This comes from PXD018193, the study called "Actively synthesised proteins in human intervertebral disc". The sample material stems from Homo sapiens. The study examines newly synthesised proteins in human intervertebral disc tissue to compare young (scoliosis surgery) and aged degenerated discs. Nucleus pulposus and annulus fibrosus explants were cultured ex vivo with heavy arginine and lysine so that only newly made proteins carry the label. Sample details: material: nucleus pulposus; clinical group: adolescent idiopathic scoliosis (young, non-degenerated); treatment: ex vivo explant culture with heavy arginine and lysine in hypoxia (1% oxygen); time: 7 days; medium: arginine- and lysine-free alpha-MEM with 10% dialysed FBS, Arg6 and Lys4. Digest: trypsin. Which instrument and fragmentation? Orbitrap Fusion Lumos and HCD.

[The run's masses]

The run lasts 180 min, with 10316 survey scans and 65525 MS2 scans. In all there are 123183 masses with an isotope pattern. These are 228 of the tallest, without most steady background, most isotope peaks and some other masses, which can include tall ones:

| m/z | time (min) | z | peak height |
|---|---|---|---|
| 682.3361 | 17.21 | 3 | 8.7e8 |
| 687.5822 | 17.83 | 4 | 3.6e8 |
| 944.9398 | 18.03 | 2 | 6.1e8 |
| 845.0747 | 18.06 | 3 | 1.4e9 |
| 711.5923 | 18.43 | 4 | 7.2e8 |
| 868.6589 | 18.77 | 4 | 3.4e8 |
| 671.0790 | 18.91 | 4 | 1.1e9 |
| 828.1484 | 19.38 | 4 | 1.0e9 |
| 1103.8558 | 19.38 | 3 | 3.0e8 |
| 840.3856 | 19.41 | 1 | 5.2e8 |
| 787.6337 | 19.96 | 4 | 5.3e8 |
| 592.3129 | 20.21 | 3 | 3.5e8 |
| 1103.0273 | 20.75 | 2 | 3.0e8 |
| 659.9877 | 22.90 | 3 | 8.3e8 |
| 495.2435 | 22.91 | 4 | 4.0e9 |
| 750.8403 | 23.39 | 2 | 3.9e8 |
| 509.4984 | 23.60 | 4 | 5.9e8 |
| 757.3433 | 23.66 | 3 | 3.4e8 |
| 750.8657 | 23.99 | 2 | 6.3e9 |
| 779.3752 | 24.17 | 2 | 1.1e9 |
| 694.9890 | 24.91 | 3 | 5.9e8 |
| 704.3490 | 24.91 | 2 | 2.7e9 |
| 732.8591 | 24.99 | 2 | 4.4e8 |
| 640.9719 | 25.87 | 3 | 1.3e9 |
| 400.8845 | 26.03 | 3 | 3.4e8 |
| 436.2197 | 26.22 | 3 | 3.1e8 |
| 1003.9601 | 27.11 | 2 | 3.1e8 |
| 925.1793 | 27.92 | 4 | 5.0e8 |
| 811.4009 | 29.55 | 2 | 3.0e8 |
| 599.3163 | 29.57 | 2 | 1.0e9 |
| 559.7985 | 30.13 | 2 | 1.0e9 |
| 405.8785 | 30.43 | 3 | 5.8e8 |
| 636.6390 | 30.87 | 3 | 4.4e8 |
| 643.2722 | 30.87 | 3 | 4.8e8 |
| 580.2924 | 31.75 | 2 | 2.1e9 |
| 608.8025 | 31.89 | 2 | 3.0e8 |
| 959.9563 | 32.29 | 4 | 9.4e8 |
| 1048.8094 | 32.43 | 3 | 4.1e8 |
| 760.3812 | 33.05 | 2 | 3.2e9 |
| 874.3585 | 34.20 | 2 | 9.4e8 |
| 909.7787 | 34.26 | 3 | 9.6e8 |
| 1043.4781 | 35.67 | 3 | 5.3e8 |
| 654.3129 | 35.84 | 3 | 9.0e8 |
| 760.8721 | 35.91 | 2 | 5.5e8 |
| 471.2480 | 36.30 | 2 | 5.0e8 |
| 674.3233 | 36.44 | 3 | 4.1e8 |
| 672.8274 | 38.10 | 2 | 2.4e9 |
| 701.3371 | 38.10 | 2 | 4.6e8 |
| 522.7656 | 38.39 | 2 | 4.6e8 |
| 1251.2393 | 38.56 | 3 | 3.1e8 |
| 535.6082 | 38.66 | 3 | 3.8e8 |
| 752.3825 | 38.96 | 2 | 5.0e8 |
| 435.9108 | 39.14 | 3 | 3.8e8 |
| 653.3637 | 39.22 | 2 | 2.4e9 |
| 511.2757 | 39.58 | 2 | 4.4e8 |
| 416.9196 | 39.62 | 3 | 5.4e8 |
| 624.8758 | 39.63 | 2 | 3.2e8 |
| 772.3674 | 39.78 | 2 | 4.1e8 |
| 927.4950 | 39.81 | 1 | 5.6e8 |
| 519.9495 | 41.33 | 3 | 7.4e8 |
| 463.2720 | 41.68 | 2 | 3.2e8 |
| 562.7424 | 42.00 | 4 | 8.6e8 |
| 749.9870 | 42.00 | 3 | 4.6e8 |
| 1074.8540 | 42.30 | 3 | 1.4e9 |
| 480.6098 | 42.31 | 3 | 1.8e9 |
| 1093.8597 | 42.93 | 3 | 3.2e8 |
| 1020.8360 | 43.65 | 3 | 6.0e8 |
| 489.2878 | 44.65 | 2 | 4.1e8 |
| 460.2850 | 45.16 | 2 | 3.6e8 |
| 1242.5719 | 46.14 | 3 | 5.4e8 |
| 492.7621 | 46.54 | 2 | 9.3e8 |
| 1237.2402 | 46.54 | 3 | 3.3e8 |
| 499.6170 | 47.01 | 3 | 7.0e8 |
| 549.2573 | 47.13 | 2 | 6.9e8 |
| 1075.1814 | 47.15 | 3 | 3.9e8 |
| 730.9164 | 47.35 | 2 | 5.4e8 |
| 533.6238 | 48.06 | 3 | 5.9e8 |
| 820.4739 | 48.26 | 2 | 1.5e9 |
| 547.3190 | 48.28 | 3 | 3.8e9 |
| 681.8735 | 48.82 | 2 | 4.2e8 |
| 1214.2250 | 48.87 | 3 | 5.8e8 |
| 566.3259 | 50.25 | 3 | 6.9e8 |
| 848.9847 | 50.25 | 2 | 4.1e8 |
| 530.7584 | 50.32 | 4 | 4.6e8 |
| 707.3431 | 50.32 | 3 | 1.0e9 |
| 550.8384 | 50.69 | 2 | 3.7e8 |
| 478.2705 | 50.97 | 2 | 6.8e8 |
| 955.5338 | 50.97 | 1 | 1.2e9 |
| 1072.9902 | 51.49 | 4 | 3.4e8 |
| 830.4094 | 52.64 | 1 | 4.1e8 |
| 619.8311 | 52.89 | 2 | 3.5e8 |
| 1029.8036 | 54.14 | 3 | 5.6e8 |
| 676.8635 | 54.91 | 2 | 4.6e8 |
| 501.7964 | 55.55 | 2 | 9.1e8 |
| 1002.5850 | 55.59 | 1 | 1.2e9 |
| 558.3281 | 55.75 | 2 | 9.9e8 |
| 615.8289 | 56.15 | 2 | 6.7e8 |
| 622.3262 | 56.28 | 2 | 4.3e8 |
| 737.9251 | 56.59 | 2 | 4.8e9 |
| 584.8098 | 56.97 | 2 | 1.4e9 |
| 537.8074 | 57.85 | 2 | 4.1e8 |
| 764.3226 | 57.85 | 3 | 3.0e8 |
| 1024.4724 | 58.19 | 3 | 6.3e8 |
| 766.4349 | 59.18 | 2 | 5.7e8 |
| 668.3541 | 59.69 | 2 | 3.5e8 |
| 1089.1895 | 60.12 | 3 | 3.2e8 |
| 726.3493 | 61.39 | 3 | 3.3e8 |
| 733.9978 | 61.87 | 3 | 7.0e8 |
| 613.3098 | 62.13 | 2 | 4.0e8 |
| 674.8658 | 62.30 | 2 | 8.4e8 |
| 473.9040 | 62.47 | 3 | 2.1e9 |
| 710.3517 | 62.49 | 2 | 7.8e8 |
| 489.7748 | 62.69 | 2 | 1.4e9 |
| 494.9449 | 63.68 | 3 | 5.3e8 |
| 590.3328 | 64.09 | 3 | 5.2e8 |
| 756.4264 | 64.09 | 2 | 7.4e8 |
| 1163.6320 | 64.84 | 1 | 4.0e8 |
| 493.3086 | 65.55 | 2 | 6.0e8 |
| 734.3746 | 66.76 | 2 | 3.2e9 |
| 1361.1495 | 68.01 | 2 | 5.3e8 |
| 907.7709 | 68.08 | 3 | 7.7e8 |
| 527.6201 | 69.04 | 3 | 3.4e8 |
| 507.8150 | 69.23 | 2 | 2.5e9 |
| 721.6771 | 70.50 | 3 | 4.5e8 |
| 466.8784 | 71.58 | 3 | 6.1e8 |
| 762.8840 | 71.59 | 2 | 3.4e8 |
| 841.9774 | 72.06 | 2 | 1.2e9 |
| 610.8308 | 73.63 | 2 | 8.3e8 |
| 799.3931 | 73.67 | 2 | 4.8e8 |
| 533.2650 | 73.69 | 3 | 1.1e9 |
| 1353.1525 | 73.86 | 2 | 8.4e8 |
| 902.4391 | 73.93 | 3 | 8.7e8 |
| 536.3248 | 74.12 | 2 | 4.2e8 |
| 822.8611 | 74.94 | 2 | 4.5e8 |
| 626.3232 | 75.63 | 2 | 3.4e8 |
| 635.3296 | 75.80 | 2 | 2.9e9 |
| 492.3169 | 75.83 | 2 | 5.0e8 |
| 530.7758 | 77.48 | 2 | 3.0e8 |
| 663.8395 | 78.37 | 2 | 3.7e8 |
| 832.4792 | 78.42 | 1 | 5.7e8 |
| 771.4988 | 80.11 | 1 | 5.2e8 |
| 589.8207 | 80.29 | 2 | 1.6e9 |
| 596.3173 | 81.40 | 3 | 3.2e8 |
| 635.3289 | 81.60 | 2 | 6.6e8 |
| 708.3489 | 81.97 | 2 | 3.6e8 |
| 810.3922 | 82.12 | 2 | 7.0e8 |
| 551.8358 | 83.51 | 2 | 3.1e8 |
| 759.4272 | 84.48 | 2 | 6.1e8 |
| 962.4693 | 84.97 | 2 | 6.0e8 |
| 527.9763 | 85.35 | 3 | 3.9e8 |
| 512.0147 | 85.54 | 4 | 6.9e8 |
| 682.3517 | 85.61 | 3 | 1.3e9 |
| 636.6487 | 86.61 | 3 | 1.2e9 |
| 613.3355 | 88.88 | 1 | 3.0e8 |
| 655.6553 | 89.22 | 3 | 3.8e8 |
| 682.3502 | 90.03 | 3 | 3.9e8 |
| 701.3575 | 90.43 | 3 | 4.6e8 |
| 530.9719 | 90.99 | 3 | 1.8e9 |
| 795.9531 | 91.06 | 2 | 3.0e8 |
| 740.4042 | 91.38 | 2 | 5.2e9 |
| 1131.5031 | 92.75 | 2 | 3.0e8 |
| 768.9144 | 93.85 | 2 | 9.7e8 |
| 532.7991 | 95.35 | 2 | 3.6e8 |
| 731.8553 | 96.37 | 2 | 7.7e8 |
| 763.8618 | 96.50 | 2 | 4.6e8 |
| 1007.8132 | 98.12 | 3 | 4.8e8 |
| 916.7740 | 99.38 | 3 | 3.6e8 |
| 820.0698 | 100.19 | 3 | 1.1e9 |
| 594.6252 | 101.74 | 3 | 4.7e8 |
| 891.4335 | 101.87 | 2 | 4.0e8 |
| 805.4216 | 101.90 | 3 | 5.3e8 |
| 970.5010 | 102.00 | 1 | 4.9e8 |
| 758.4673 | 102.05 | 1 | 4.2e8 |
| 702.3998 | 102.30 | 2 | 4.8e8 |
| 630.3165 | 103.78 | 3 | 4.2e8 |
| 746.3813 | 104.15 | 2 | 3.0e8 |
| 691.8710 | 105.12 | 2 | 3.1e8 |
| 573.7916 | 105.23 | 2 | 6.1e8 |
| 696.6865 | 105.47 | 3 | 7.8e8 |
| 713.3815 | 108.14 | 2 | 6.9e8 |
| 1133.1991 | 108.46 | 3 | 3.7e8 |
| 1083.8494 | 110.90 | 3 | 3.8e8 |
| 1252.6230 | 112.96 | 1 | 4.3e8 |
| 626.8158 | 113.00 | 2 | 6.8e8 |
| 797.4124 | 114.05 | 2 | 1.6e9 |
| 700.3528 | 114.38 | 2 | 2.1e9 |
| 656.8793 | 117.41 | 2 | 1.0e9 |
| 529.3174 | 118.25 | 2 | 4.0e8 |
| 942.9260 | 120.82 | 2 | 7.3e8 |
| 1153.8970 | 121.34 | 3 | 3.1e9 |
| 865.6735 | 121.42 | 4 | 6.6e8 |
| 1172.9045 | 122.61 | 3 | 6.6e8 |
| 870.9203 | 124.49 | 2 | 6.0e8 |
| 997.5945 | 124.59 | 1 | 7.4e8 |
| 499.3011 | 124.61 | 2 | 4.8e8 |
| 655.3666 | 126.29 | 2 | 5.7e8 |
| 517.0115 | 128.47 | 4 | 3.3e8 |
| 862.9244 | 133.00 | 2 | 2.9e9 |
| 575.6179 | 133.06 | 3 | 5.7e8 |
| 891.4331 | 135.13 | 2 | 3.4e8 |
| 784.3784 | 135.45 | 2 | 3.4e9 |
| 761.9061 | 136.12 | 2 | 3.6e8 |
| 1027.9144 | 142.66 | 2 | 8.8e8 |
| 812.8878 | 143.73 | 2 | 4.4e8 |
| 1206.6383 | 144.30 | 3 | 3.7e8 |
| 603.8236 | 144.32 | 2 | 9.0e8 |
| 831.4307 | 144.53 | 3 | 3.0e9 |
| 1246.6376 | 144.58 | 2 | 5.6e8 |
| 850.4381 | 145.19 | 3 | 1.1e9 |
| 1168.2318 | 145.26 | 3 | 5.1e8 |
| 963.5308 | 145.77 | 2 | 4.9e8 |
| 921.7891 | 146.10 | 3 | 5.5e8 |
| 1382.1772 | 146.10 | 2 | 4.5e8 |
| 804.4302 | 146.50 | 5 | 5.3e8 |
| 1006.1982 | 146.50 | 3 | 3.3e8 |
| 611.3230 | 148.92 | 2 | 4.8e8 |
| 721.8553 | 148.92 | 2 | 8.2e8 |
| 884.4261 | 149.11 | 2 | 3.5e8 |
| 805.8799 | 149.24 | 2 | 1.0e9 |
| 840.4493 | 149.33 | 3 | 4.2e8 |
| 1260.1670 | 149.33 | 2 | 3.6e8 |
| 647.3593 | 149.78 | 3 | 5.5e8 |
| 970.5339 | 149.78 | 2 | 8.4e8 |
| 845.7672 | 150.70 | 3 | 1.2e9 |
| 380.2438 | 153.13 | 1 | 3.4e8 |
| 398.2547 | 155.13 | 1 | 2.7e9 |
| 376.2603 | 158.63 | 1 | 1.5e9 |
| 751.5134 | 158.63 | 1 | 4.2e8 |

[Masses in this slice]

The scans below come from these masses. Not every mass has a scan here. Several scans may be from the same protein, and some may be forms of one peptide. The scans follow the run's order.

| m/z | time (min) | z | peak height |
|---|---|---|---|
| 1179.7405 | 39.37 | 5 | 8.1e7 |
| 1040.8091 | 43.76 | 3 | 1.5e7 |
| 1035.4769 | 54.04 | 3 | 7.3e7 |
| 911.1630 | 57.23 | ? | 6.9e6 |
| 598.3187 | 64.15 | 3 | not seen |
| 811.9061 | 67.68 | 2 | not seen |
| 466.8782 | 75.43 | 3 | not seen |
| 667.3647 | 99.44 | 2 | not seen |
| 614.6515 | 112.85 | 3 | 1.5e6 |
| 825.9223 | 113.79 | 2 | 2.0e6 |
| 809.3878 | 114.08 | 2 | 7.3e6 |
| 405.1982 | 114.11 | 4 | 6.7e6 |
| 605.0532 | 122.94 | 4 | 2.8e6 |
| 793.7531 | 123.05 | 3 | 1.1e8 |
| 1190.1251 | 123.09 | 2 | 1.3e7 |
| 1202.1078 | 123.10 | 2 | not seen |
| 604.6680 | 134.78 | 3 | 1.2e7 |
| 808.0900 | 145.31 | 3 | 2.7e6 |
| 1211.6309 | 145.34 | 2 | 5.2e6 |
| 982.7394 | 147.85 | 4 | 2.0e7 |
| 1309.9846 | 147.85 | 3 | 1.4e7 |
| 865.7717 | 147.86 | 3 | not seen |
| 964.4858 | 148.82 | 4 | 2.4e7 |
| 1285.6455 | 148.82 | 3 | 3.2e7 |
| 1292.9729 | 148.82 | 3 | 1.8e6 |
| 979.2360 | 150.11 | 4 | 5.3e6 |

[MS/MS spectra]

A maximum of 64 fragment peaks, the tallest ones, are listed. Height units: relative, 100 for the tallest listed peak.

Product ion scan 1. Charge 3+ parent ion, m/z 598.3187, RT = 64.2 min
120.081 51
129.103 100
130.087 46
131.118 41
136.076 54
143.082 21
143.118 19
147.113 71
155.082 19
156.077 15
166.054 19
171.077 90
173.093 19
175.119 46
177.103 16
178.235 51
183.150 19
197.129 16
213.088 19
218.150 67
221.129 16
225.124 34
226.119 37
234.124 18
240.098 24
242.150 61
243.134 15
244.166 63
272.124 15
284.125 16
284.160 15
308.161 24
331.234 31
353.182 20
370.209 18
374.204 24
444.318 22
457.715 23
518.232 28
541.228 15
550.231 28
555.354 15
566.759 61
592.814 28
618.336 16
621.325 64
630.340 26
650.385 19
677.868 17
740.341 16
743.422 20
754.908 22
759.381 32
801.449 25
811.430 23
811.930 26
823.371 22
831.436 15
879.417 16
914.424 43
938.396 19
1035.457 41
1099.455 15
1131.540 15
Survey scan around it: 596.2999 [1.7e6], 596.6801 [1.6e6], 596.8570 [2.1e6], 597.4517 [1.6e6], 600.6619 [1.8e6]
Proposed sequence: LQQLEDKLNNELLAK plus an aluminium ion in place of three protons (+23.958 Da), site not determined, probability 0.90
From: Alpha-1-antiproteinase (SERPINA1, P34955, Bos taurus), a common contaminant
Annotation: 129.103 y1-H2O, 147.113 y1, 218.150 y2, 242.150 b2, 130.087 y1-NH3, 225.124 b2-NH3, 331.234 y3, 801.449 y7, 444.318 y4, 353.182 b3-NH3, 370.209 b3, 879.417 b7, 555.354 y5-H2O

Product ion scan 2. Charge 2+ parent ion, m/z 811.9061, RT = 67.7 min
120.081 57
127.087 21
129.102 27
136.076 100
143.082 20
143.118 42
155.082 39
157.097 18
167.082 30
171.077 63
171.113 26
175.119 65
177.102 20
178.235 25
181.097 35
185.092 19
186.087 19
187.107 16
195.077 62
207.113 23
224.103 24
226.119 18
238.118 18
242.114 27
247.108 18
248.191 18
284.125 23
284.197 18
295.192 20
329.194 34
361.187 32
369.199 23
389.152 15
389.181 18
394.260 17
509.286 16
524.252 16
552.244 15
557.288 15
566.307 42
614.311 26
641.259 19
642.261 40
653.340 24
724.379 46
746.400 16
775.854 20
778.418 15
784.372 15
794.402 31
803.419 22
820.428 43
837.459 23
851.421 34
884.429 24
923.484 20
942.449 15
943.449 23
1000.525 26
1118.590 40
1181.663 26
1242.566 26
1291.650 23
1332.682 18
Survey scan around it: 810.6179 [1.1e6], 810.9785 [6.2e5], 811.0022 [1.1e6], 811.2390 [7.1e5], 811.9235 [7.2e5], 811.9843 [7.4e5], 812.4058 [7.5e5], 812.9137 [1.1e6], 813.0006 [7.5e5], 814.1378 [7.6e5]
Proposed sequence: YAPSGFYIASGDVSGK[Label:2H(4)], probability 0.99
From: WD repeat-containing protein 1 (WDR1, O75083)
Annotation: 136.076 imm Y, 120.081 imm F, 724.379 y8, 820.428 y9-NH3, 566.307 y6, 242.114 int. PSG, 1000.525 y10, 224.103 int. PSG-H2O, 653.340 y7, 837.459 y9, 1291.650 y13, 207.113 a2, 295.192 y3, 389.181 int. PSGF, 394.260 y4, 509.286 y5, 552.244 int. PSGFY

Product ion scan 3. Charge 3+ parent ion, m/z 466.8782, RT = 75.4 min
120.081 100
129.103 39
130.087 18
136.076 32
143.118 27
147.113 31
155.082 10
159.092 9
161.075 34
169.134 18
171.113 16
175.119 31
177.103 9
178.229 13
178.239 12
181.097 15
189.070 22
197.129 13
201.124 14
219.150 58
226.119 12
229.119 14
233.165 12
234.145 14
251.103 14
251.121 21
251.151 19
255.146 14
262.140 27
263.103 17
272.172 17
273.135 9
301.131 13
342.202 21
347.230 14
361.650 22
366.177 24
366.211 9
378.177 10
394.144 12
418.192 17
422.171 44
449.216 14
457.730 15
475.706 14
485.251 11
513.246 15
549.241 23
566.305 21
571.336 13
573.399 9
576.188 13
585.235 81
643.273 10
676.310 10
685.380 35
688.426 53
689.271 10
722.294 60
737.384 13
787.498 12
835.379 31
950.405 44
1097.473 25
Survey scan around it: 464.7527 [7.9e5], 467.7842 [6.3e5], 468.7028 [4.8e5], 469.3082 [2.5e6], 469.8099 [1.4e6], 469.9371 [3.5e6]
Proposed sequence: LGMFDLHYC[Carbamidomethyl]DK, probability 0.99
From: Alpha-1-antiproteinase (SERPINA1, P34955, Bos taurus), a common contaminant
Annotation: 120.081 imm F, 585.235 y4, 722.294 y5, 422.171 y3, 950.405 y7, 129.103 y1-H2O, 161.075 int. GM-CO, 136.076 imm Y, 835.379 y6, 147.113 y1, 262.140 y2, 143.118 a2, 1097.473 y8, 366.177 int. DLH, 549.241 y8^2+, 189.070 int. GM, 361.650 y5^2+, 251.151 int. LH, 130.087 y1-NH3, 263.103 int. FD, 418.192 y6^2+, 171.113 b2, 513.246 int. FDLH, 475.706 y7^2+, 229.119 int. DL, 201.124 int. DL-CO, 301.131 int. HY, 576.188 int. HYC[Carbamidomethyl]D, 394.144 int. MFD, 643.273 y10^2+, 273.135 int. HY-CO

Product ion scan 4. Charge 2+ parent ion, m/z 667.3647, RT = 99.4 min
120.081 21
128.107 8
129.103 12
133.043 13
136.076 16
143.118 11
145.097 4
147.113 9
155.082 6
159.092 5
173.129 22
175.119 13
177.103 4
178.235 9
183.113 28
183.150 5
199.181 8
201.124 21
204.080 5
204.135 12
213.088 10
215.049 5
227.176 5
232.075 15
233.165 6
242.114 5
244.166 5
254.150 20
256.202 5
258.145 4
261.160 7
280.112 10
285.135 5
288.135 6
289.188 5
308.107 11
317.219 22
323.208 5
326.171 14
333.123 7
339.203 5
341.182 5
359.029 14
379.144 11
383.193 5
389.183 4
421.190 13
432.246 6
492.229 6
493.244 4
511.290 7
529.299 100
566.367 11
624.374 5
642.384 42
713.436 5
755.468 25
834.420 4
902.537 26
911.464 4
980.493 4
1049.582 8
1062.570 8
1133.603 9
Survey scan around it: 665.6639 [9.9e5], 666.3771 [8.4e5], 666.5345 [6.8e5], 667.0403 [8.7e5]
Proposed sequence: VTAC[Carbamidomethyl]FILPDLGK, probability 0.99
From: Alpha-1-antiproteinase (SERPINA1, P34955, Bos taurus), a common contaminant
Annotation: 529.299 y5, 642.384 y6, 183.113 b2-H2O, 902.537 y8, 755.468 y7, 317.219 y3, 173.129 a2, 201.124 b2, 120.081 imm F, 254.150 b3-H2O, 232.075 int. AC[Carbamidomethyl], 326.171 int. LPD, 421.190 int. C[Carbamidomethyl]FI, 133.043 imm C(cam), 204.135 y2, 129.103 y1-H2O, 379.144 int. AC[Carbamidomethyl]F, 308.107 int. C[Carbamidomethyl]F, 280.112 int. C[Carbamidomethyl]F-CO, 213.088 int. PD, 1133.603 y10, 147.113 y1, 1062.570 y9, 199.181 int. IL-CO, 261.160 int. FI, 511.290 y5-H2O, 333.123 int. TAC[Carbamidomethyl], 233.165 int. FI-CO, 432.246 y4, 492.229 int. AC[Carbamidomethyl]FI, 227.176 int. IL, 383.193 int. PDLG, 624.374 y6-H2O, 244.166 a3, 204.080 int. AC[Carbamidomethyl]-CO

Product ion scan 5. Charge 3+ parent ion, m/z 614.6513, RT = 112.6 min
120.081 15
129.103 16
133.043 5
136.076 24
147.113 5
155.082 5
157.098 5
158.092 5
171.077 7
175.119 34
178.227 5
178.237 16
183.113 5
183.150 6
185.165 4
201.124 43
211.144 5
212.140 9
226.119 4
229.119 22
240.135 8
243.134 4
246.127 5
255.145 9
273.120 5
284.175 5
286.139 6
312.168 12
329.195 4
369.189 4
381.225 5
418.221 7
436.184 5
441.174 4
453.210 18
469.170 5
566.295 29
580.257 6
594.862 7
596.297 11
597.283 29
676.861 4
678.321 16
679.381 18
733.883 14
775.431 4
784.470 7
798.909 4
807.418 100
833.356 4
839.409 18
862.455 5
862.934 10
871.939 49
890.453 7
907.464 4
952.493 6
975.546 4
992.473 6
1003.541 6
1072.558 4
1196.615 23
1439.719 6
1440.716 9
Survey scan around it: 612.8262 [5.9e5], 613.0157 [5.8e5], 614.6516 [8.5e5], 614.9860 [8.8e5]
Proposed sequence: VEFNRPFLC[Carbamidomethyl]ILYDR, probability 0.99
From: Alpha-1-antiproteinase (SERPINA1, P34955, Bos taurus), a common contaminant
Annotation: 807.418 y12^2+, 871.939 y13^2+, 201.124 a2, 175.119 y1, 566.295 y4, 136.076 imm Y, 1196.615 y9, 229.119 b2, 839.409 y6, 453.210 y3, 679.381 y5, 120.081 imm F, 733.883 y11^2+, 862.934 y13-H2O^2+, 418.221 int. FNR, 890.453 b7, 1003.541 b8, 952.493 y7, 133.043 imm C(cam), 436.184 y3-NH3, 273.120 y2-NH3, 158.092 y1-NH3, 862.455 a7, 798.909 y12-NH3^2+, 975.546 a8, 676.861 y10^2+

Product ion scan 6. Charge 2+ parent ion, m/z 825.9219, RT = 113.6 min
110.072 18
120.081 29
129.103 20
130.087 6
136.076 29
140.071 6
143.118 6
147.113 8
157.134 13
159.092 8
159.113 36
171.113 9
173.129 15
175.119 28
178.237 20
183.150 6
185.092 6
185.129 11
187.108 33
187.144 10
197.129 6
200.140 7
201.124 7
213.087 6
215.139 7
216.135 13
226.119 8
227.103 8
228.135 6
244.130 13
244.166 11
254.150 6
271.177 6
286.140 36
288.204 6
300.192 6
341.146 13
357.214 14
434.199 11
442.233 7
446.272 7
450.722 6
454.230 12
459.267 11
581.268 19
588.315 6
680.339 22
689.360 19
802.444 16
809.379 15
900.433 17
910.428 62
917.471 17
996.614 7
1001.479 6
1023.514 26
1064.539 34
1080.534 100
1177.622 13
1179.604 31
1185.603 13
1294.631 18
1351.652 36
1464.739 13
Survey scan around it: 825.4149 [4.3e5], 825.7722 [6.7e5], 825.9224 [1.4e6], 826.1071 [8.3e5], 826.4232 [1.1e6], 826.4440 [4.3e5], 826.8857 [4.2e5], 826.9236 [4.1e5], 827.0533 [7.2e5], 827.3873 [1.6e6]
Proposed sequence: SVLGDVGITEVFSD[Carbamidomethyl]R, probability 0.75; else another sequence or form, probability 0.25
From: Alpha-1-antiproteinase (SERPINA1, P34955, Bos taurus), a common contaminant, if the peptide is right
Annotation: 1080.534 y9, 910.428 y7, 1351.652 y12, 159.113 a2, 286.140 int. LGD, 187.108 b2, 1179.604 y10, 120.081 imm F, 175.119 y1, 1023.514 y8, 680.339 y5, 581.268 y4, 1294.631 y11, 809.379 y6, 357.214 b4, 1464.739 y13, 454.230 b5-H2O, 434.199 y3, 187.144 int. IT-CO, 171.113 int. LG, 215.139 int. IT, 300.192 b3, 143.118 int. LG-CO, 197.129 int. IT-H2O

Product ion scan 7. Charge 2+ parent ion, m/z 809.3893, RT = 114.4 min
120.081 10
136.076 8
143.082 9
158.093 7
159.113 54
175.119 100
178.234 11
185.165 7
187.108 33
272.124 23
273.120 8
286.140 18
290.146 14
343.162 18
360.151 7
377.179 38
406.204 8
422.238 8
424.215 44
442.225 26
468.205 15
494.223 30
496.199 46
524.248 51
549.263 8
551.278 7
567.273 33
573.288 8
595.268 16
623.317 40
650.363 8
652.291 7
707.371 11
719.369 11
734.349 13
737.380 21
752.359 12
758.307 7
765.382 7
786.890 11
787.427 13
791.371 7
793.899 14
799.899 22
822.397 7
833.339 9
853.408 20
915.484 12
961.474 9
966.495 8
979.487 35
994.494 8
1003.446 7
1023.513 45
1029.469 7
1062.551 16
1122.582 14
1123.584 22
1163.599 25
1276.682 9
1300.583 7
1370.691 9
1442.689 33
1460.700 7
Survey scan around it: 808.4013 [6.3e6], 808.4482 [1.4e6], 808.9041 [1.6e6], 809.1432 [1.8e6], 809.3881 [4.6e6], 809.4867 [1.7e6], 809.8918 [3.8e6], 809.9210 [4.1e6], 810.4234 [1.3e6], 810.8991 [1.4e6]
Proposed sequence: SVLGDVGITEVFSDR + an aluminium ion in place of three protons (+23.958 Da) (site open), probability 0.90
From: Alpha-1-antiproteinase (SERPINA1, P34955, Bos taurus), a common contaminant
Annotation: 175.119 y1, 159.113 a2, 524.248 y4, 496.199 b5, 1023.513 y9, 623.317 y5, 377.179 y3, 187.108 b2, 567.273 a6, 853.408 y7, 595.268 b6, 468.205 a5, 290.146 y2, 1122.582 y10, 734.349 y6-H2O, 752.359 y6, 120.081 imm F, 966.495 y8, 273.120 y2-NH3, 158.093 y1-NH3, 1300.583 y12-H2O, 652.291 b7, 360.151 y3-NH3

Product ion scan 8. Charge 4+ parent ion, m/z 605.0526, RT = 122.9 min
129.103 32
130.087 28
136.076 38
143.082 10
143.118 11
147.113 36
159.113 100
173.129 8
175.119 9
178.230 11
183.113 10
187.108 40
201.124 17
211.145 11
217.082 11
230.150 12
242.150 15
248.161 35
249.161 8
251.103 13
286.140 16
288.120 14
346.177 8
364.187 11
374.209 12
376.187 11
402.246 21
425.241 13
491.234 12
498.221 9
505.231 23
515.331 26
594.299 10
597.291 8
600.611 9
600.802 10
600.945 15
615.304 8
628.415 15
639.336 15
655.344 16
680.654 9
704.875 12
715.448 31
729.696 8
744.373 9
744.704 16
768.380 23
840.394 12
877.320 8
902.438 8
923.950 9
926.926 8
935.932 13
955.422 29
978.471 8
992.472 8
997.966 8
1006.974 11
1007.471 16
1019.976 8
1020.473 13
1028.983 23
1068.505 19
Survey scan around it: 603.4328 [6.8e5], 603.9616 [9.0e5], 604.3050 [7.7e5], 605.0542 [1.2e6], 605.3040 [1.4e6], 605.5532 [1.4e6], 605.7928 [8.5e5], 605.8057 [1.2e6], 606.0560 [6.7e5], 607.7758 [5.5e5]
Proposed sequence: SVLGDVGITEVFSDRADLSGITK with a calcium ion in place of two protons (+37.947 Da); the site is not settled, probability 0.40; else another sequence or form, probability 0.60
From: Alpha-1-antiproteinase (SERPINA1, P34955, Bos taurus), a common contaminant, if the peptide is right
Annotation: 159.113 a2, 187.108 b2, 147.113 y1, 248.161 y2, 129.103 y1-H2O, 130.087 y1-NH3, 1028.983 b20^2+, 201.124 y4-NH3^2+, 655.344 y12^2+, 744.704 y21^3+ isotope, 286.140 int. LGD, 1020.473 b20-NH3^2+, 704.875 y13^2+, 230.150 y2-H2O, 600.802 prec-NH3^4+, 923.950 y17^2+, 744.373 y21^3+, 1019.976 b20-H2O^2+, 597.291 y16^3+

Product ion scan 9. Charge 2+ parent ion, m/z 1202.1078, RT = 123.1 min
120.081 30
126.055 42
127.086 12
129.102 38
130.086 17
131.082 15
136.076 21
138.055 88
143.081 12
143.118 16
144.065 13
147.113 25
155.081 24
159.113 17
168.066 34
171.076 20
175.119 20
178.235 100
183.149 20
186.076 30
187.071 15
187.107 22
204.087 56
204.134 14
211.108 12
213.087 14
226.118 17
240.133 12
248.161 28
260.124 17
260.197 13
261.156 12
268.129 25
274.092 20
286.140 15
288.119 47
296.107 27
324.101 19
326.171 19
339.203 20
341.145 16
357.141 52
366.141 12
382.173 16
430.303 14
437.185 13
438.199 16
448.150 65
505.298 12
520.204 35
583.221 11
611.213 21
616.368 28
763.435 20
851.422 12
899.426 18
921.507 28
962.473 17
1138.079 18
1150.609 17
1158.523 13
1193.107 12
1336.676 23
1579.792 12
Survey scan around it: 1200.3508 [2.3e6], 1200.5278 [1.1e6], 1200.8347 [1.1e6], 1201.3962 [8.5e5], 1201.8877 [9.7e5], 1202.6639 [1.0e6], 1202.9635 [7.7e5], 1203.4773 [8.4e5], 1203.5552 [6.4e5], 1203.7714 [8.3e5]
Proposed sequence: SVLGDVGITEVFSDRADLSGITK, carrying an aluminium ion in place of three protons (+23.958 Da) at an undetermined site, probability 0.25; else another sequence or form, probability 0.75
From: Alpha-1-antiproteinase (SERPINA1, P34955, Bos taurus), a common contaminant, if the peptide is right
Annotation: 129.102 y1-H2O, 120.081 imm F, 248.161 y2, 147.113 y1, 187.107 b2, 339.203 b4-H2O, 130.086 y1-NH3, 159.113 a2, 505.298 y5, 1193.107 prec-H2O^2+

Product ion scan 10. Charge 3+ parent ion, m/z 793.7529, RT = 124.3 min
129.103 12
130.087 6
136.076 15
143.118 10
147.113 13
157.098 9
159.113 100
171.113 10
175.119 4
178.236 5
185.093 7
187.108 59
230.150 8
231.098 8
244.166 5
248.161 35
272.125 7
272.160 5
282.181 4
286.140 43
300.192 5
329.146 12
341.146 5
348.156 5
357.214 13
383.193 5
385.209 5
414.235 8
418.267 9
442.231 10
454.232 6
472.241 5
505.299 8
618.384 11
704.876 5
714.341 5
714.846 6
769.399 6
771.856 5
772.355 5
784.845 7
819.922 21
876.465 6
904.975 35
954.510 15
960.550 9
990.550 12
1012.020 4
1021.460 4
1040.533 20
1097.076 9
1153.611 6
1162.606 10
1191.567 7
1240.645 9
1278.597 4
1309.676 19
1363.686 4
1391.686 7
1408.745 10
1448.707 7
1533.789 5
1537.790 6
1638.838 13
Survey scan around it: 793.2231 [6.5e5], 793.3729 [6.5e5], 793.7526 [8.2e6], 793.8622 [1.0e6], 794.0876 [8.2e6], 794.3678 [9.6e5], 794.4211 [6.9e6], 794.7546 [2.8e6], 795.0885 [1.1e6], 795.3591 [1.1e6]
Proposed sequence: SVLGDVGITEVFSDRADLSGITK, probability 0.99
From: Alpha-1-antiproteinase (SERPINA1, P34955, Bos taurus), a common contaminant
Annotation: 159.113 a2, 187.108 b2, 286.140 int. LGD, 248.161 y2, 904.975 y17^2+, 819.922 y15^2+, 1040.533 y20^2+, 1309.676 y12, 954.510 y18^2+, 1638.838 y15, 357.214 b4, 147.113 y1, 329.146 int. GDVG, 129.103 y1-H2O, 618.384 y6, 1408.745 y13, 1162.606 y11, 143.118 int. LG-CO, 171.113 int. LG, 1097.076 y21^2+, 960.550 y9, 157.098 int. VG, 418.267 y4, 231.098 int. TE, 505.299 y5, 230.150 y2-H2O, 272.125 int. GDV, 769.399 y14^2+, 1537.790 y14, 876.465 y16^2+, 454.232 b5-H2O, 130.087 y1-NH3, 272.160 int. GIT, 704.876 y13^2+, 300.192 b3, 385.209 int. VLGD, 472.241 b5, 1012.020 y19^2+, 282.181 b3-H2O

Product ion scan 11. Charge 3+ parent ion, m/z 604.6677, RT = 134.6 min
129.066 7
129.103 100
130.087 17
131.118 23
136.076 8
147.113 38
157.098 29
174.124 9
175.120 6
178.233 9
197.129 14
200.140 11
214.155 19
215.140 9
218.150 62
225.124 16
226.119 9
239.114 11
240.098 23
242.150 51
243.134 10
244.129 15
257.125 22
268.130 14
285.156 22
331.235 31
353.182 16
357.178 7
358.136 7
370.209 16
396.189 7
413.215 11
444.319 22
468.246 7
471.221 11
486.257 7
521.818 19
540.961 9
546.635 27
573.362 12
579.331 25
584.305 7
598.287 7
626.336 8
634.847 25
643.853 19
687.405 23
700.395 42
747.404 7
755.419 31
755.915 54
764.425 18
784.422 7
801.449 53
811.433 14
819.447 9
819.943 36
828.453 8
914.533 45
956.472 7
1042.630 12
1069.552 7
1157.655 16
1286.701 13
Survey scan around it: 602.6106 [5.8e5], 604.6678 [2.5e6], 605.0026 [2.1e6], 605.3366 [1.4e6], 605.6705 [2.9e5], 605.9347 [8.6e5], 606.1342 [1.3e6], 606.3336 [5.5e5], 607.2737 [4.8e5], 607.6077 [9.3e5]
Compared with scan 1, this peptide measures about 19.05 Da heavier. Recurring here: scan 1's y1, y2, y3, y4 and y7.
Proposed sequence: [Carbamyl]-LQQLEDKLNNELLAK, probability 0.75; else another sequence or form, probability 0.25
From: Alpha-1-antiproteinase (SERPINA1, P34955, Bos taurus), a common contaminant, if the peptide is right
Annotation: 129.103 a1, 218.150 y2, 755.915 y13-NH3^2+, 801.449 y7, 242.150 int. QL, 914.533 y8, 700.395 y12^2+, 147.113 y1, 819.943 y14-NH3^2+, 331.235 y3, 755.419 y13-H2O^2+, 157.098 b1, 579.331 y10^2+, 634.847 y11-H2O^2+, 687.405 y6, 444.319 y4, 285.156 b2, 257.125 int. QQ, 214.155 int. QL-CO, 643.853 y11^2+, 521.818 y9^2+, 764.425 y13^2+, 130.087 y1-NH3, 370.209 int. QQL, 225.124 int. LE-H2O, 1157.655 y10, 244.129 int. DK, 268.130 b2-NH3, 1286.701 y11, 1042.630 y9, 573.362 y5, 413.215 b3, 200.140 y2-H2O, 471.221 int. LNNE, 243.134 int. LE, 819.447 y14-H2O^2+, 215.140 int. LE-CO, 828.453 y14^2+, 357.178 int. NEL, 396.189 b3-NH3, 784.422 y7-NH3, 358.136 int. NNE, 486.257 int. LEDK

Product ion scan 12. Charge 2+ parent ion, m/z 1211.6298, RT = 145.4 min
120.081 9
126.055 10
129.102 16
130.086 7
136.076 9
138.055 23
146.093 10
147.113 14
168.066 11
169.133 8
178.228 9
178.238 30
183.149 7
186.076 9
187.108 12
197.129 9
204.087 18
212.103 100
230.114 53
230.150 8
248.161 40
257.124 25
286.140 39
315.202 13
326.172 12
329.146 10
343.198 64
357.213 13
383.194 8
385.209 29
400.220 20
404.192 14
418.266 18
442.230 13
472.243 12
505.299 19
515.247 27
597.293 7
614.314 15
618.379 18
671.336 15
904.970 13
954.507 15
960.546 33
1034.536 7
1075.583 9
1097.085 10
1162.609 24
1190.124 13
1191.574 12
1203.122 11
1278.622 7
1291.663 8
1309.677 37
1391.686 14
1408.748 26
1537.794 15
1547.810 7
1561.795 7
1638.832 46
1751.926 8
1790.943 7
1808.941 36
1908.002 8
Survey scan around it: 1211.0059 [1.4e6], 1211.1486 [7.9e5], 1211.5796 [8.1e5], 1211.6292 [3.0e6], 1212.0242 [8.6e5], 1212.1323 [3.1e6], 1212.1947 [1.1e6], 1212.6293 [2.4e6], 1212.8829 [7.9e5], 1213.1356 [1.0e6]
Compared with scan 10, the neutral mass is about 43.01 Da heavier. Recurring here: that scan's y11, y12, y13, y14, y15, y17^2+, y18^2+ and y21^2+. Moved by the same mass: scan 10's b2 to 230.114, b3 to 343.198, b4 to 400.220, b5 to 515.247.
Proposed sequence: [Carbamyl]-SVLGDVGITEVFSDRADLSGITK, probability 0.90
From: Alpha-1-antiproteinase (SERPINA1, P34955, Bos taurus), a common contaminant
Annotation: 212.103 b2-H2O, 343.198 b3, 230.114 b2, 1638.832 y15, 248.161 y2, 286.140 int. LGD, 1309.677 y12, 1808.941 y17, 960.546 y9, 385.209 int. VLGD, 515.247 b5, 1408.748 y13, 1162.609 y11, 400.220 b4, 505.299 y5, 618.379 y6, 418.266 y4, 129.102 y1-H2O, 954.507 y18^2+, 614.314 b6, 1537.794 y14, 671.336 b7, 147.113 y1, 904.970 y17^2+, 315.202 a3, 1203.122 prec-NH3^2+, 329.146 int. GDVG, 1097.085 y21^2+, 120.081 imm F, 1075.583 y10, 1751.926 y16, 1291.663 y12-H2O, 1908.002 y18, 230.150 y2-H2O, 130.086 y1-NH3, 1790.943 y17-H2O

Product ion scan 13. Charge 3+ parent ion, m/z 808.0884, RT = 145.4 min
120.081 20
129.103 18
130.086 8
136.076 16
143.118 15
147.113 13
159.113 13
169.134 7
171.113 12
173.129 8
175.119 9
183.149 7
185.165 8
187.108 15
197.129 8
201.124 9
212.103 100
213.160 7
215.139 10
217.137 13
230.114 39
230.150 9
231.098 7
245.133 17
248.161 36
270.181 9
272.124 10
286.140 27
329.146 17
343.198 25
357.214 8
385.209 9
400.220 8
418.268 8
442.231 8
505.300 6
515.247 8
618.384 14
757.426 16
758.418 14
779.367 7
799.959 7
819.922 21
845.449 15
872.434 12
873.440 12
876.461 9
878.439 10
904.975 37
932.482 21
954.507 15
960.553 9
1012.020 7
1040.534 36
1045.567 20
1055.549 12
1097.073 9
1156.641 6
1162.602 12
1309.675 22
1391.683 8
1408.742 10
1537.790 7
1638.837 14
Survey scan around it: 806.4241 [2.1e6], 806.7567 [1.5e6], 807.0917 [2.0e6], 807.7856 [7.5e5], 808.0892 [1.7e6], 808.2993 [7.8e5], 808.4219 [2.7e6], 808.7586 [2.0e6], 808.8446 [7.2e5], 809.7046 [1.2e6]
The same neutral mass as scan 12, at another charge and at about the same time. Recurring here: scan 12's y11, y12, y13, y14, y15, y17^2+, y18^2+ and y21^2+.
Proposed sequence: [Carbamyl]-SVLGDVGITEVFSDRADLSGITK, probability 0.90
From: Alpha-1-antiproteinase (SERPINA1, P34955, Bos taurus), a common contaminant
Annotation: 212.103 b2-H2O, 230.114 b2, 904.975 y17^2+, 248.161 y2, 1040.534 y20^2+, 286.140 int. LGD, 343.198 b3, 1309.675 y12, 819.922 y15^2+, 120.081 imm F, 129.103 y1-H2O, 329.146 int. GDVG, 954.507 y18^2+, 143.118 int. LG-CO, 1638.837 y15, 618.384 y6, 147.113 y1, 1162.602 y11, 171.113 int. LG, 215.139 int. IT, 1408.742 y13, 272.124 int. GDV, 876.461 y16^2+, 270.181 int. VLG, 385.209 int. VLGD, 960.553 y9, 1097.073 y21^2+, 230.150 y2-H2O, 201.124 y4-NH3^2+, 130.086 y1-NH3, 185.165 int. VL-CO, 400.220 b4, 515.247 b5, 418.268 y4, 197.129 int. IT-H2O, 231.098 int. TE, 1537.790 y14, 1012.020 y19^2+, 213.160 int. VL, 505.300 y5

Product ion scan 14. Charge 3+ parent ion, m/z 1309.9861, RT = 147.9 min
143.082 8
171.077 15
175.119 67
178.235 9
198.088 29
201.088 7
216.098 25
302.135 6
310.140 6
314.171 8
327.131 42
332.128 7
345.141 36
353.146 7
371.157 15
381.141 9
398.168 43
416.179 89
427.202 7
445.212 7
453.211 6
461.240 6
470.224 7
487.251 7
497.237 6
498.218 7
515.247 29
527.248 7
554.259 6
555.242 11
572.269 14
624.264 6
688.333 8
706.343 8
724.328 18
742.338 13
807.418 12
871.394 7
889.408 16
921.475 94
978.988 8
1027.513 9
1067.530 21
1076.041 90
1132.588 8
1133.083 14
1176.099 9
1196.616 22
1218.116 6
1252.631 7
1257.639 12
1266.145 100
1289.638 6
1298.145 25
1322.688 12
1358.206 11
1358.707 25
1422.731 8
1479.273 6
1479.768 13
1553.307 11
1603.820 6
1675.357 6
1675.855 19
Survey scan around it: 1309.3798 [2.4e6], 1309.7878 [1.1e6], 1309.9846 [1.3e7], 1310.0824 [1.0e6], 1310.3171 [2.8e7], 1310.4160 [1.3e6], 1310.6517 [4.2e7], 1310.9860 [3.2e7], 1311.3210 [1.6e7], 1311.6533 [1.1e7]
Proposed sequence: [Carbamidomethyl]-GTEAVGSTFLEAIPM[Oxidation]SLPPDVEFNRPFLC[Carbamidomethyl]ILYDR, probability 0.25; else [Carbamidomethyl]-GTEAVGSTFLEAIP[Oxidation]MSLPPDVEFNRPFLC[Carbamidomethyl]ILYDR, probability 0.15; else another sequence or form, probability 0.60
Same sequence; the site is what is uncertain.
From: Alpha-1-antiproteinase (SERPINA1, P34955, Bos taurus), a common contaminant, if the peptide is right
Annotation under the best match: 1266.145 y21-CH4SO^2+, 921.475 y14^2+, 1076.041 y17^2+, 416.179 b4, 175.119 y1, 398.168 b4-H2O, 327.131 b3-H2O, 345.141 b3, 515.247 b5, 198.088 b2-H2O, 1298.145 y21^2+, 216.098 b2, 1196.616 y9, 1067.530 y17-NH3^2+, 889.408 b9-H2O, 572.269 b6, 1133.083 y18^2+ isotope, 742.338 b8-H2O, 807.418 y12^2+, 1176.099 y19^2+, 1027.513 y16^2+, 978.988 y15^2+, 1132.588 y18^2+, 314.171 int. LEA, 332.128 int. PM[Oxidation]S, 201.088 int. EA, 445.212 int. IPM[Oxidation]S, 487.251 a5, 302.135 int. TEA, 497.237 b5-H2O, 461.240 int. FLEA, 1289.638 y21-NH3^2+, 310.140 int. PPD, 554.259 b6-H2O, 453.211 y3

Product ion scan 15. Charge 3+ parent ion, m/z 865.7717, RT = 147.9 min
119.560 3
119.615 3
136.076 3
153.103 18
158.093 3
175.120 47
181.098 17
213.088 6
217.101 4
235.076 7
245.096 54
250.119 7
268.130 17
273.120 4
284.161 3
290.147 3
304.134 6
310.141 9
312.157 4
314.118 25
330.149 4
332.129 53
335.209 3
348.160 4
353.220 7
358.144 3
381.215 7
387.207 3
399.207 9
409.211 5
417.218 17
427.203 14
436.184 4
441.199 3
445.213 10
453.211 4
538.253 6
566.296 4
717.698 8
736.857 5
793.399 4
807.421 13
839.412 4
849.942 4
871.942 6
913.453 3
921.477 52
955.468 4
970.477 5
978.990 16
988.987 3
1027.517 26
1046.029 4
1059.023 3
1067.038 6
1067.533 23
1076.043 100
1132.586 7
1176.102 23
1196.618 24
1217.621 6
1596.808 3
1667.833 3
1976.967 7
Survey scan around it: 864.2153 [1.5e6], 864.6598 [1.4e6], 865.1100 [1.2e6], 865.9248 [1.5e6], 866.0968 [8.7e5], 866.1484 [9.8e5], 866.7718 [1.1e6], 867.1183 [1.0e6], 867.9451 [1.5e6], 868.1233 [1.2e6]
Proposed sequence: P[Oxidation]MSLPPDVEFNRPFLC[Carbamidomethyl]ILYDR, probability 0.45; else PM[Oxidation]SLPPDVEFNRPFLC[Carbamidomethyl]ILYDR, probability 0.45
Same sequence; the site is what is uncertain.
From: Alpha-1-antiproteinase (SERPINA1, P34955, Bos taurus), a common contaminant
Annotation under the best match: 1076.043 y17^2+, 245.096 b2, 332.129 b3, 921.477 y14^2+, 175.120 y1, 1027.517 y16^2+, 314.118 b3-H2O, 1196.618 y9, 1067.533 y17-NH3^2+, 1176.102 y19^2+, 417.218 a4, 978.990 y15^2+, 427.203 b4-H2O, 807.421 y12^2+, 445.213 b4, 310.141 int. PPD, 1132.586 y18^2+, 1067.038 y17-H2O^2+, 213.088 int. PD, 538.253 int. PPDVE, 304.134 a3, 871.942 y13^2+, 409.211 int. PPDV, 970.477 y15-NH3^2+, 839.412 y6, 566.296 y4, 436.184 y3-NH3, 312.157 int. PDV, 273.120 y2-NH3, 217.101 a2, 453.211 y3, 1596.808 y12-NH3, 387.207 int. LC[Carbamidomethyl]I, 290.147 y2, 441.199 int. PDVE, 158.093 y1-NH3, 136.076 imm Y

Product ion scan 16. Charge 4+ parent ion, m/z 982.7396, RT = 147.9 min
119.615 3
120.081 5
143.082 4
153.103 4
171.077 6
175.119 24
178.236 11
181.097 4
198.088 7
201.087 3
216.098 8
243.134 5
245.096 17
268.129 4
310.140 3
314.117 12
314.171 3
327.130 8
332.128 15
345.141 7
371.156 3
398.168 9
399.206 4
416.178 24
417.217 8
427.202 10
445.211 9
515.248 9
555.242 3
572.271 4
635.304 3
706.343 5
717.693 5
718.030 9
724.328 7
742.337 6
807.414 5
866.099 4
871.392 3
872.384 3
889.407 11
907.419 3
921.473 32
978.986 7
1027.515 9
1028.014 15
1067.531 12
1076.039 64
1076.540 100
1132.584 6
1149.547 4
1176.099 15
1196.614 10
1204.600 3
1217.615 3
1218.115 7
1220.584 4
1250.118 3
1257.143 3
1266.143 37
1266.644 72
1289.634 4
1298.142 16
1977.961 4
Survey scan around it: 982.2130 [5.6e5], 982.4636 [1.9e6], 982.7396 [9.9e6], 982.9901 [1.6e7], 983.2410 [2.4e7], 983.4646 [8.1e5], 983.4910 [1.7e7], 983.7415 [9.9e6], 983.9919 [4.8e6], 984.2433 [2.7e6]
Proposed sequence: [Carbamidomethyl]-GTEAVGSTFLEAIPM[Oxidation]SLPPDVEFNRPFLC[Carbamidomethyl]ILYDR, probability 0.45; else [Carbamidomethyl]-GTEAVGSTFLEAIP[Oxidation]MSLPPDVEFNRPFLC[Carbamidomethyl]ILYDR, probability 0.25; else another sequence or form, probability 0.30
Same sequence; the site is what is uncertain.
From: Alpha-1-antiproteinase (SERPINA1, P34955, Bos taurus), a common contaminant, if the peptide is right
Annotation under the best match: 1076.540 y17^2+ isotope, 1266.644 y21-CH4SO^2+ isotope, 1076.039 y17^2+, 1266.143 y21-CH4SO^2+, 921.473 y14^2+, 416.178 b4, 175.119 y1, 245.096 int. PM[Oxidation], 1298.142 y21^2+, 1176.099 y19^2+, 332.128 int. PM[Oxidation]S, 1028.014 y16^2+ isotope, 1067.531 y17-NH3^2+, 314.117 int. PM[Oxidation]S-H2O, 889.407 b9-H2O, 1196.614 y9, 718.030 y17^3+ isotope, 1027.515 y16^2+, 445.211 int. IPM[Oxidation]S, 515.248 b5, 398.168 b4-H2O, 327.130 b3-H2O, 216.098 b2, 345.141 b3, 978.986 y15^2+, 198.088 b2-H2O, 742.337 b8-H2O, 1132.584 y18^2+, 243.134 int. LE, 717.693 y17^3+, 120.081 imm F, 807.414 y12^2+, 572.271 b6, 1149.547 b11, 1220.584 b12, 1289.634 y21-NH3^2+, 201.087 int. EA, 907.419 b9, 310.140 int. PPD, 314.171 int. LEA

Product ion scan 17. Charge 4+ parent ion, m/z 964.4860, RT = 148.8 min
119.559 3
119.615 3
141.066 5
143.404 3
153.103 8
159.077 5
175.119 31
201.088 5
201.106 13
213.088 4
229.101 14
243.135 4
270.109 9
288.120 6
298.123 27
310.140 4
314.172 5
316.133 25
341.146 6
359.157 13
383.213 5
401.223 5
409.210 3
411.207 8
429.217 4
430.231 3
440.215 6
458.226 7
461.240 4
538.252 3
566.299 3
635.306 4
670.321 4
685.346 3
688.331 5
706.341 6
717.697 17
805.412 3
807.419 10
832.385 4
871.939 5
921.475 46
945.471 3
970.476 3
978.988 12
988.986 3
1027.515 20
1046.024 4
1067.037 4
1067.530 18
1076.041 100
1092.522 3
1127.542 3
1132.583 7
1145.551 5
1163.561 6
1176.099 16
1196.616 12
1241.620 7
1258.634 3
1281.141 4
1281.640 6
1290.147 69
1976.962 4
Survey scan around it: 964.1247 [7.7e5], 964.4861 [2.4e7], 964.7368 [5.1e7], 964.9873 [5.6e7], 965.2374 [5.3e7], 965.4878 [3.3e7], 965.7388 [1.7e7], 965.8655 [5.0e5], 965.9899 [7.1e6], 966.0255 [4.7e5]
Compared with scan 5, the neutral mass is about 2012.98 Da heavier. The peaks in common include that scan's y1, y4, y9, y12^2+ and y13^2+.
Proposed sequence: GTEAVGSTFLEAIPMSLPPDVEFNRPFLC[Carbamidomethyl]ILYDR, probability 0.99
From: Alpha-1-antiproteinase (SERPINA1, P34955, Bos taurus), a common contaminant
Annotation: 1076.041 y17^2+, 1290.147 y21^2+, 921.475 y14^2+, 175.119 y1, 298.123 int. PMS-H2O, 316.133 int. PMS, 1027.515 y16^2+, 1067.530 y17-NH3^2+, 717.697 y17^3+, 1176.099 y19^2+, 229.101 int. PM, 201.106 int. PM-CO, 359.157 b4, 978.988 y15^2+, 1196.616 y9, 807.419 y12^2+, 270.109 b3-H2O, 411.207 y6-H2O^2+, 1132.583 y18^2+, 458.226 b5, 1241.620 y20^2+, 1281.640 y21-NH3^2+, 440.215 b5-H2O, 341.146 b4-H2O, 1163.561 b12, 288.120 b3, 1145.551 b12-H2O, 201.088 int. EA, 141.066 b2-H2O, 871.939 y13^2+, 314.172 int. LEA, 159.077 b2, 310.140 int. PPD, 429.217 int. IPMS, 1067.037 y17-H2O^2+, 832.385 b9-H2O, 461.240 int. FLEA, 213.088 int. PD, 243.135 int. LE, 1281.141 y21-H2O^2+, 970.476 y15-NH3^2+, 430.231 a5, 1258.634 b13-H2O, 945.471 b10-H2O, 538.252 int. PPDVE, 566.299 y4, 1092.522 b11, 409.210 int. PPDV, 685.346 y16^3+

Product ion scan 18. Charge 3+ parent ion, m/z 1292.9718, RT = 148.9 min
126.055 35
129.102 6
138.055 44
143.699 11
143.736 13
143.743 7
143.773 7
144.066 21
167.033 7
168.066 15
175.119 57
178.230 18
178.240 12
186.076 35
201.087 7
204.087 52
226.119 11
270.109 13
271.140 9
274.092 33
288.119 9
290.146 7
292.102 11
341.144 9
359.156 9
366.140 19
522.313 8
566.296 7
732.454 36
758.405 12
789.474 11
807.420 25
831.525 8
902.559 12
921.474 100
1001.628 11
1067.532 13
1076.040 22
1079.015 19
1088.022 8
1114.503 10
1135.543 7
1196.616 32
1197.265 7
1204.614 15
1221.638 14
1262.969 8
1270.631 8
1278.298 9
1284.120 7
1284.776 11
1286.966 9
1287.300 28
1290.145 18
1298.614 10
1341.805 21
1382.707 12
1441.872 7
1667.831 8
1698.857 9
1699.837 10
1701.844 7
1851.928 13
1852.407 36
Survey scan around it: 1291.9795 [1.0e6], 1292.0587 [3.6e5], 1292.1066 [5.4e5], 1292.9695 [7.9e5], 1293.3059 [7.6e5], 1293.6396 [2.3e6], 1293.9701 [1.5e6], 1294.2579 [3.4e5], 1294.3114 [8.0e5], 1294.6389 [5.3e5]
Proposed sequence: GTEAVGSTFLEAIPMSLPPDVEFNRPFLC[Carbamidomethyl]ILYDR with a sodium ion in place of a proton (+21.982 Da) (unlocalised), probability 0.40; else another sequence or form, probability 0.60
From: Alpha-1-antiproteinase (SERPINA1, P34955, Bos taurus), a common contaminant, if the peptide is right
Annotation: 921.474 y14^2+, 175.119 y1, 1196.616 y9, 1287.300 prec-NH3^3+, 807.420 y12^2+, 1076.040 y17^2+, 1290.145 y21^2+, 270.109 b3-H2O, 1067.532 y17-NH3^2+, 1114.503 b11, 1298.614 b13, 359.156 b4, 1286.966 prec-H2O^3+, 341.144 b4-H2O, 288.119 b3, 1270.631 a13, 1701.844 y29-NH3^2+, 290.146 y2, 1197.265 y31^3+, 566.296 y4

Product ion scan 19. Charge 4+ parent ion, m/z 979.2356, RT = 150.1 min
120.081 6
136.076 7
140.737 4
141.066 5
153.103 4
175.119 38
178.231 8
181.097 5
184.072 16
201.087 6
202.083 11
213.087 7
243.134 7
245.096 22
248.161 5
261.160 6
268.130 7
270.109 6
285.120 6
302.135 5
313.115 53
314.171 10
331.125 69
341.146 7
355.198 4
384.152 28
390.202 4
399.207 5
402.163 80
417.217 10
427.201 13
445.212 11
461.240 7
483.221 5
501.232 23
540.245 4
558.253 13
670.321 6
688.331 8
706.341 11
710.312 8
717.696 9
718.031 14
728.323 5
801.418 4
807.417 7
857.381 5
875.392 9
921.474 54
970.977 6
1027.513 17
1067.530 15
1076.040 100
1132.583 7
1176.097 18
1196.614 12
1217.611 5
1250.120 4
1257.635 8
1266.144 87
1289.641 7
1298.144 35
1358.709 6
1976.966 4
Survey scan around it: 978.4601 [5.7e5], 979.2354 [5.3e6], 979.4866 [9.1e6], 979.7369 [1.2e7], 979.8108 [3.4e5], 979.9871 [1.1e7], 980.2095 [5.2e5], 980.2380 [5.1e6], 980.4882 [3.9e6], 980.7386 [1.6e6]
Proposed sequence: [Carbamyl]-GTEAVGSTFLEAIPM[Oxidation]SLPPDVEFNRPFLC[Carbamidomethyl]ILYDR, probability 0.25; else [Carbamyl]-GTEAVGSTFLEAIP[Oxidation]MSLPPDVEFNRPFLC[Carbamidomethyl]ILYDR, probability 0.15; else another sequence or form, probability 0.60
Same sequence; the site is what is uncertain.
From: Alpha-1-antiproteinase (SERPINA1, P34955, Bos taurus), a common contaminant, if the peptide is right
Annotation under the best match: 1076.040 y17^2+, 1266.144 y21-CH4SO^2+, 402.163 b4, 331.125 b3, 921.474 y14^2+, 313.115 b3-H2O, 175.119 y1, 1298.144 y21^2+, 384.152 b4-H2O, 501.232 b5, 245.096 int. PM[Oxidation], 1176.097 y19^2+, 1027.513 y16^2+, 184.072 b2-H2O, 1067.530 y17-NH3^2+, 718.031 y17^3+ isotope, 558.253 b6, 1196.614 y9, 445.212 int. IPM[Oxidation]S, 202.083 b2, 314.171 int. LEA, 717.696 y17^3+, 875.392 b9-H2O, 807.417 y12^2+, 243.134 int. LE, 461.240 int. FLEA, 1132.583 y18^2+, 136.076 imm Y, 213.087 int. PD, 120.081 imm F, 261.160 int. FL, 201.087 int. EA, 728.323 b8-H2O, 302.135 int. TEA, 483.221 b5-H2O, 390.202 int. FLE, 540.245 b6-H2O

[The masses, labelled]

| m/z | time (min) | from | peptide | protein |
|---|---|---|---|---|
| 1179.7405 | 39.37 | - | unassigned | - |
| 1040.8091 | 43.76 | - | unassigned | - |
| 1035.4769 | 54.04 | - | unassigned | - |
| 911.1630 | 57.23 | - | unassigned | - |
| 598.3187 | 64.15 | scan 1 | LQQLEDKLNNELLAK with an aluminium ion in place of three protons (+23.958 Da) (unlocalised) | SERPINA1 of Bos taurus, a contaminant |
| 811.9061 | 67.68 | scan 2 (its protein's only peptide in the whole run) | YAPSGFYIASGDVSGK[Label:2H(4)] | WDR1 (rests on one peptide) |
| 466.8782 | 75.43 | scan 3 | LGMFDLHYC[Carbamidomethyl]DK | SERPINA1 of Bos taurus, a contaminant |
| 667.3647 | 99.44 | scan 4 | VTAC[Carbamidomethyl]FILPDLGK | SERPINA1 of Bos taurus, a contaminant |
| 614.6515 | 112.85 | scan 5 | VEFNRPFLC[Carbamidomethyl]ILYDR | SERPINA1 of Bos taurus, a contaminant |
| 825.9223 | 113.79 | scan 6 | SVLGDVGITEVFSD[Carbamidomethyl]R (uncertain) | SERPINA1 of Bos taurus, a contaminant, if the peptide is right |
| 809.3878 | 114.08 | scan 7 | SVLGDVGITEVFSDR with an aluminium ion in place of three protons (+23.958 Da); the site is not settled | SERPINA1 of Bos taurus, a contaminant |
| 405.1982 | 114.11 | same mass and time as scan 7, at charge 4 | SVLGDVGITEVFSDR with an aluminium ion in place of three protons (+23.958 Da) (unlocalised) | SERPINA1 of Bos taurus, a contaminant |
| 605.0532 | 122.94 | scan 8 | SVLGDVGITEVFSDRADLSGITK with a calcium ion in place of two protons (+37.947 Da); the site is not settled (only a guess) | SERPINA1 of Bos taurus, a contaminant, if the peptide is right |
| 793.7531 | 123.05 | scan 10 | SVLGDVGITEVFSDRADLSGITK | SERPINA1 of Bos taurus, a contaminant |
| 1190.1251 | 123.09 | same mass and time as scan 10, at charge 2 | SVLGDVGITEVFSDRADLSGITK | SERPINA1 of Bos taurus, a contaminant |
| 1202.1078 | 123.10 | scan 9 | SVLGDVGITEVFSDRADLSGITK plus an aluminium ion in place of three protons (+23.958 Da), site not determined (only a guess) | SERPINA1 of Bos taurus, a contaminant, if the peptide is right |
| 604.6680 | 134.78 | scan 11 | [Carbamyl]-LQQLEDKLNNELLAK (uncertain) | SERPINA1 of Bos taurus, a contaminant, if the peptide is right |
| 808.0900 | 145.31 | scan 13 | [Carbamyl]-SVLGDVGITEVFSDRADLSGITK | SERPINA1 of Bos taurus, a contaminant |
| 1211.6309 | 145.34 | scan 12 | [Carbamyl]-SVLGDVGITEVFSDRADLSGITK | SERPINA1 of Bos taurus, a contaminant |
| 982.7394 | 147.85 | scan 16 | [Carbamidomethyl]-GTEAVGSTFLEAIPM[Oxidation]SLPPDVEFNRPFLC[Carbamidomethyl]ILYDR (only a guess) | SERPINA1 of Bos taurus, a contaminant, if the peptide is right |
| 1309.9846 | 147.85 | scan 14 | [Carbamidomethyl]-GTEAVGSTFLEAIPM[Oxidation]SLPPDVEFNRPFLC[Carbamidomethyl]ILYDR (only a guess) | SERPINA1 of Bos taurus, a contaminant, if the peptide is right |
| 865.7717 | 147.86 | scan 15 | P[Oxidation]MSLPPDVEFNRPFLC[Carbamidomethyl]ILYDR (site uncertain) | SERPINA1 of Bos taurus, a contaminant |
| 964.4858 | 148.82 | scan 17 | GTEAVGSTFLEAIPMSLPPDVEFNRPFLC[Carbamidomethyl]ILYDR | SERPINA1 of Bos taurus, a contaminant |
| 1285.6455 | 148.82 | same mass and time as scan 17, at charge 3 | GTEAVGSTFLEAIPMSLPPDVEFNRPFLC[Carbamidomethyl]ILYDR | SERPINA1 of Bos taurus, a contaminant |
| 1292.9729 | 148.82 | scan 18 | GTEAVGSTFLEAIPMSLPPDVEFNRPFLC[Carbamidomethyl]ILYDR and a sodium ion in place of a proton (+21.982 Da), position not fixed by the fragments (only a guess) | SERPINA1 of Bos taurus, a contaminant, if the peptide is right |
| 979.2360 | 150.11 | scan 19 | [Carbamyl]-GTEAVGSTFLEAIPM[Oxidation]SLPPDVEFNRPFLC[Carbamidomethyl]ILYDR (only a guess) | SERPINA1 of Bos taurus, a contaminant, if the peptide is right |

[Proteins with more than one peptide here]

- Scans 1, 3, 4, 5, 7, 10, 12, 13, 15 and 17: 8 peptides of Alpha-1-antiproteinase (SERPINA1, P34955, Bos taurus), a common contaminant. These scans cover residues 246-256, 270-296, 323-345 and 366-399 of its 416 residues. Scans 6, 8, 9, 11, 14, 16, 18 and 19 may belong here too.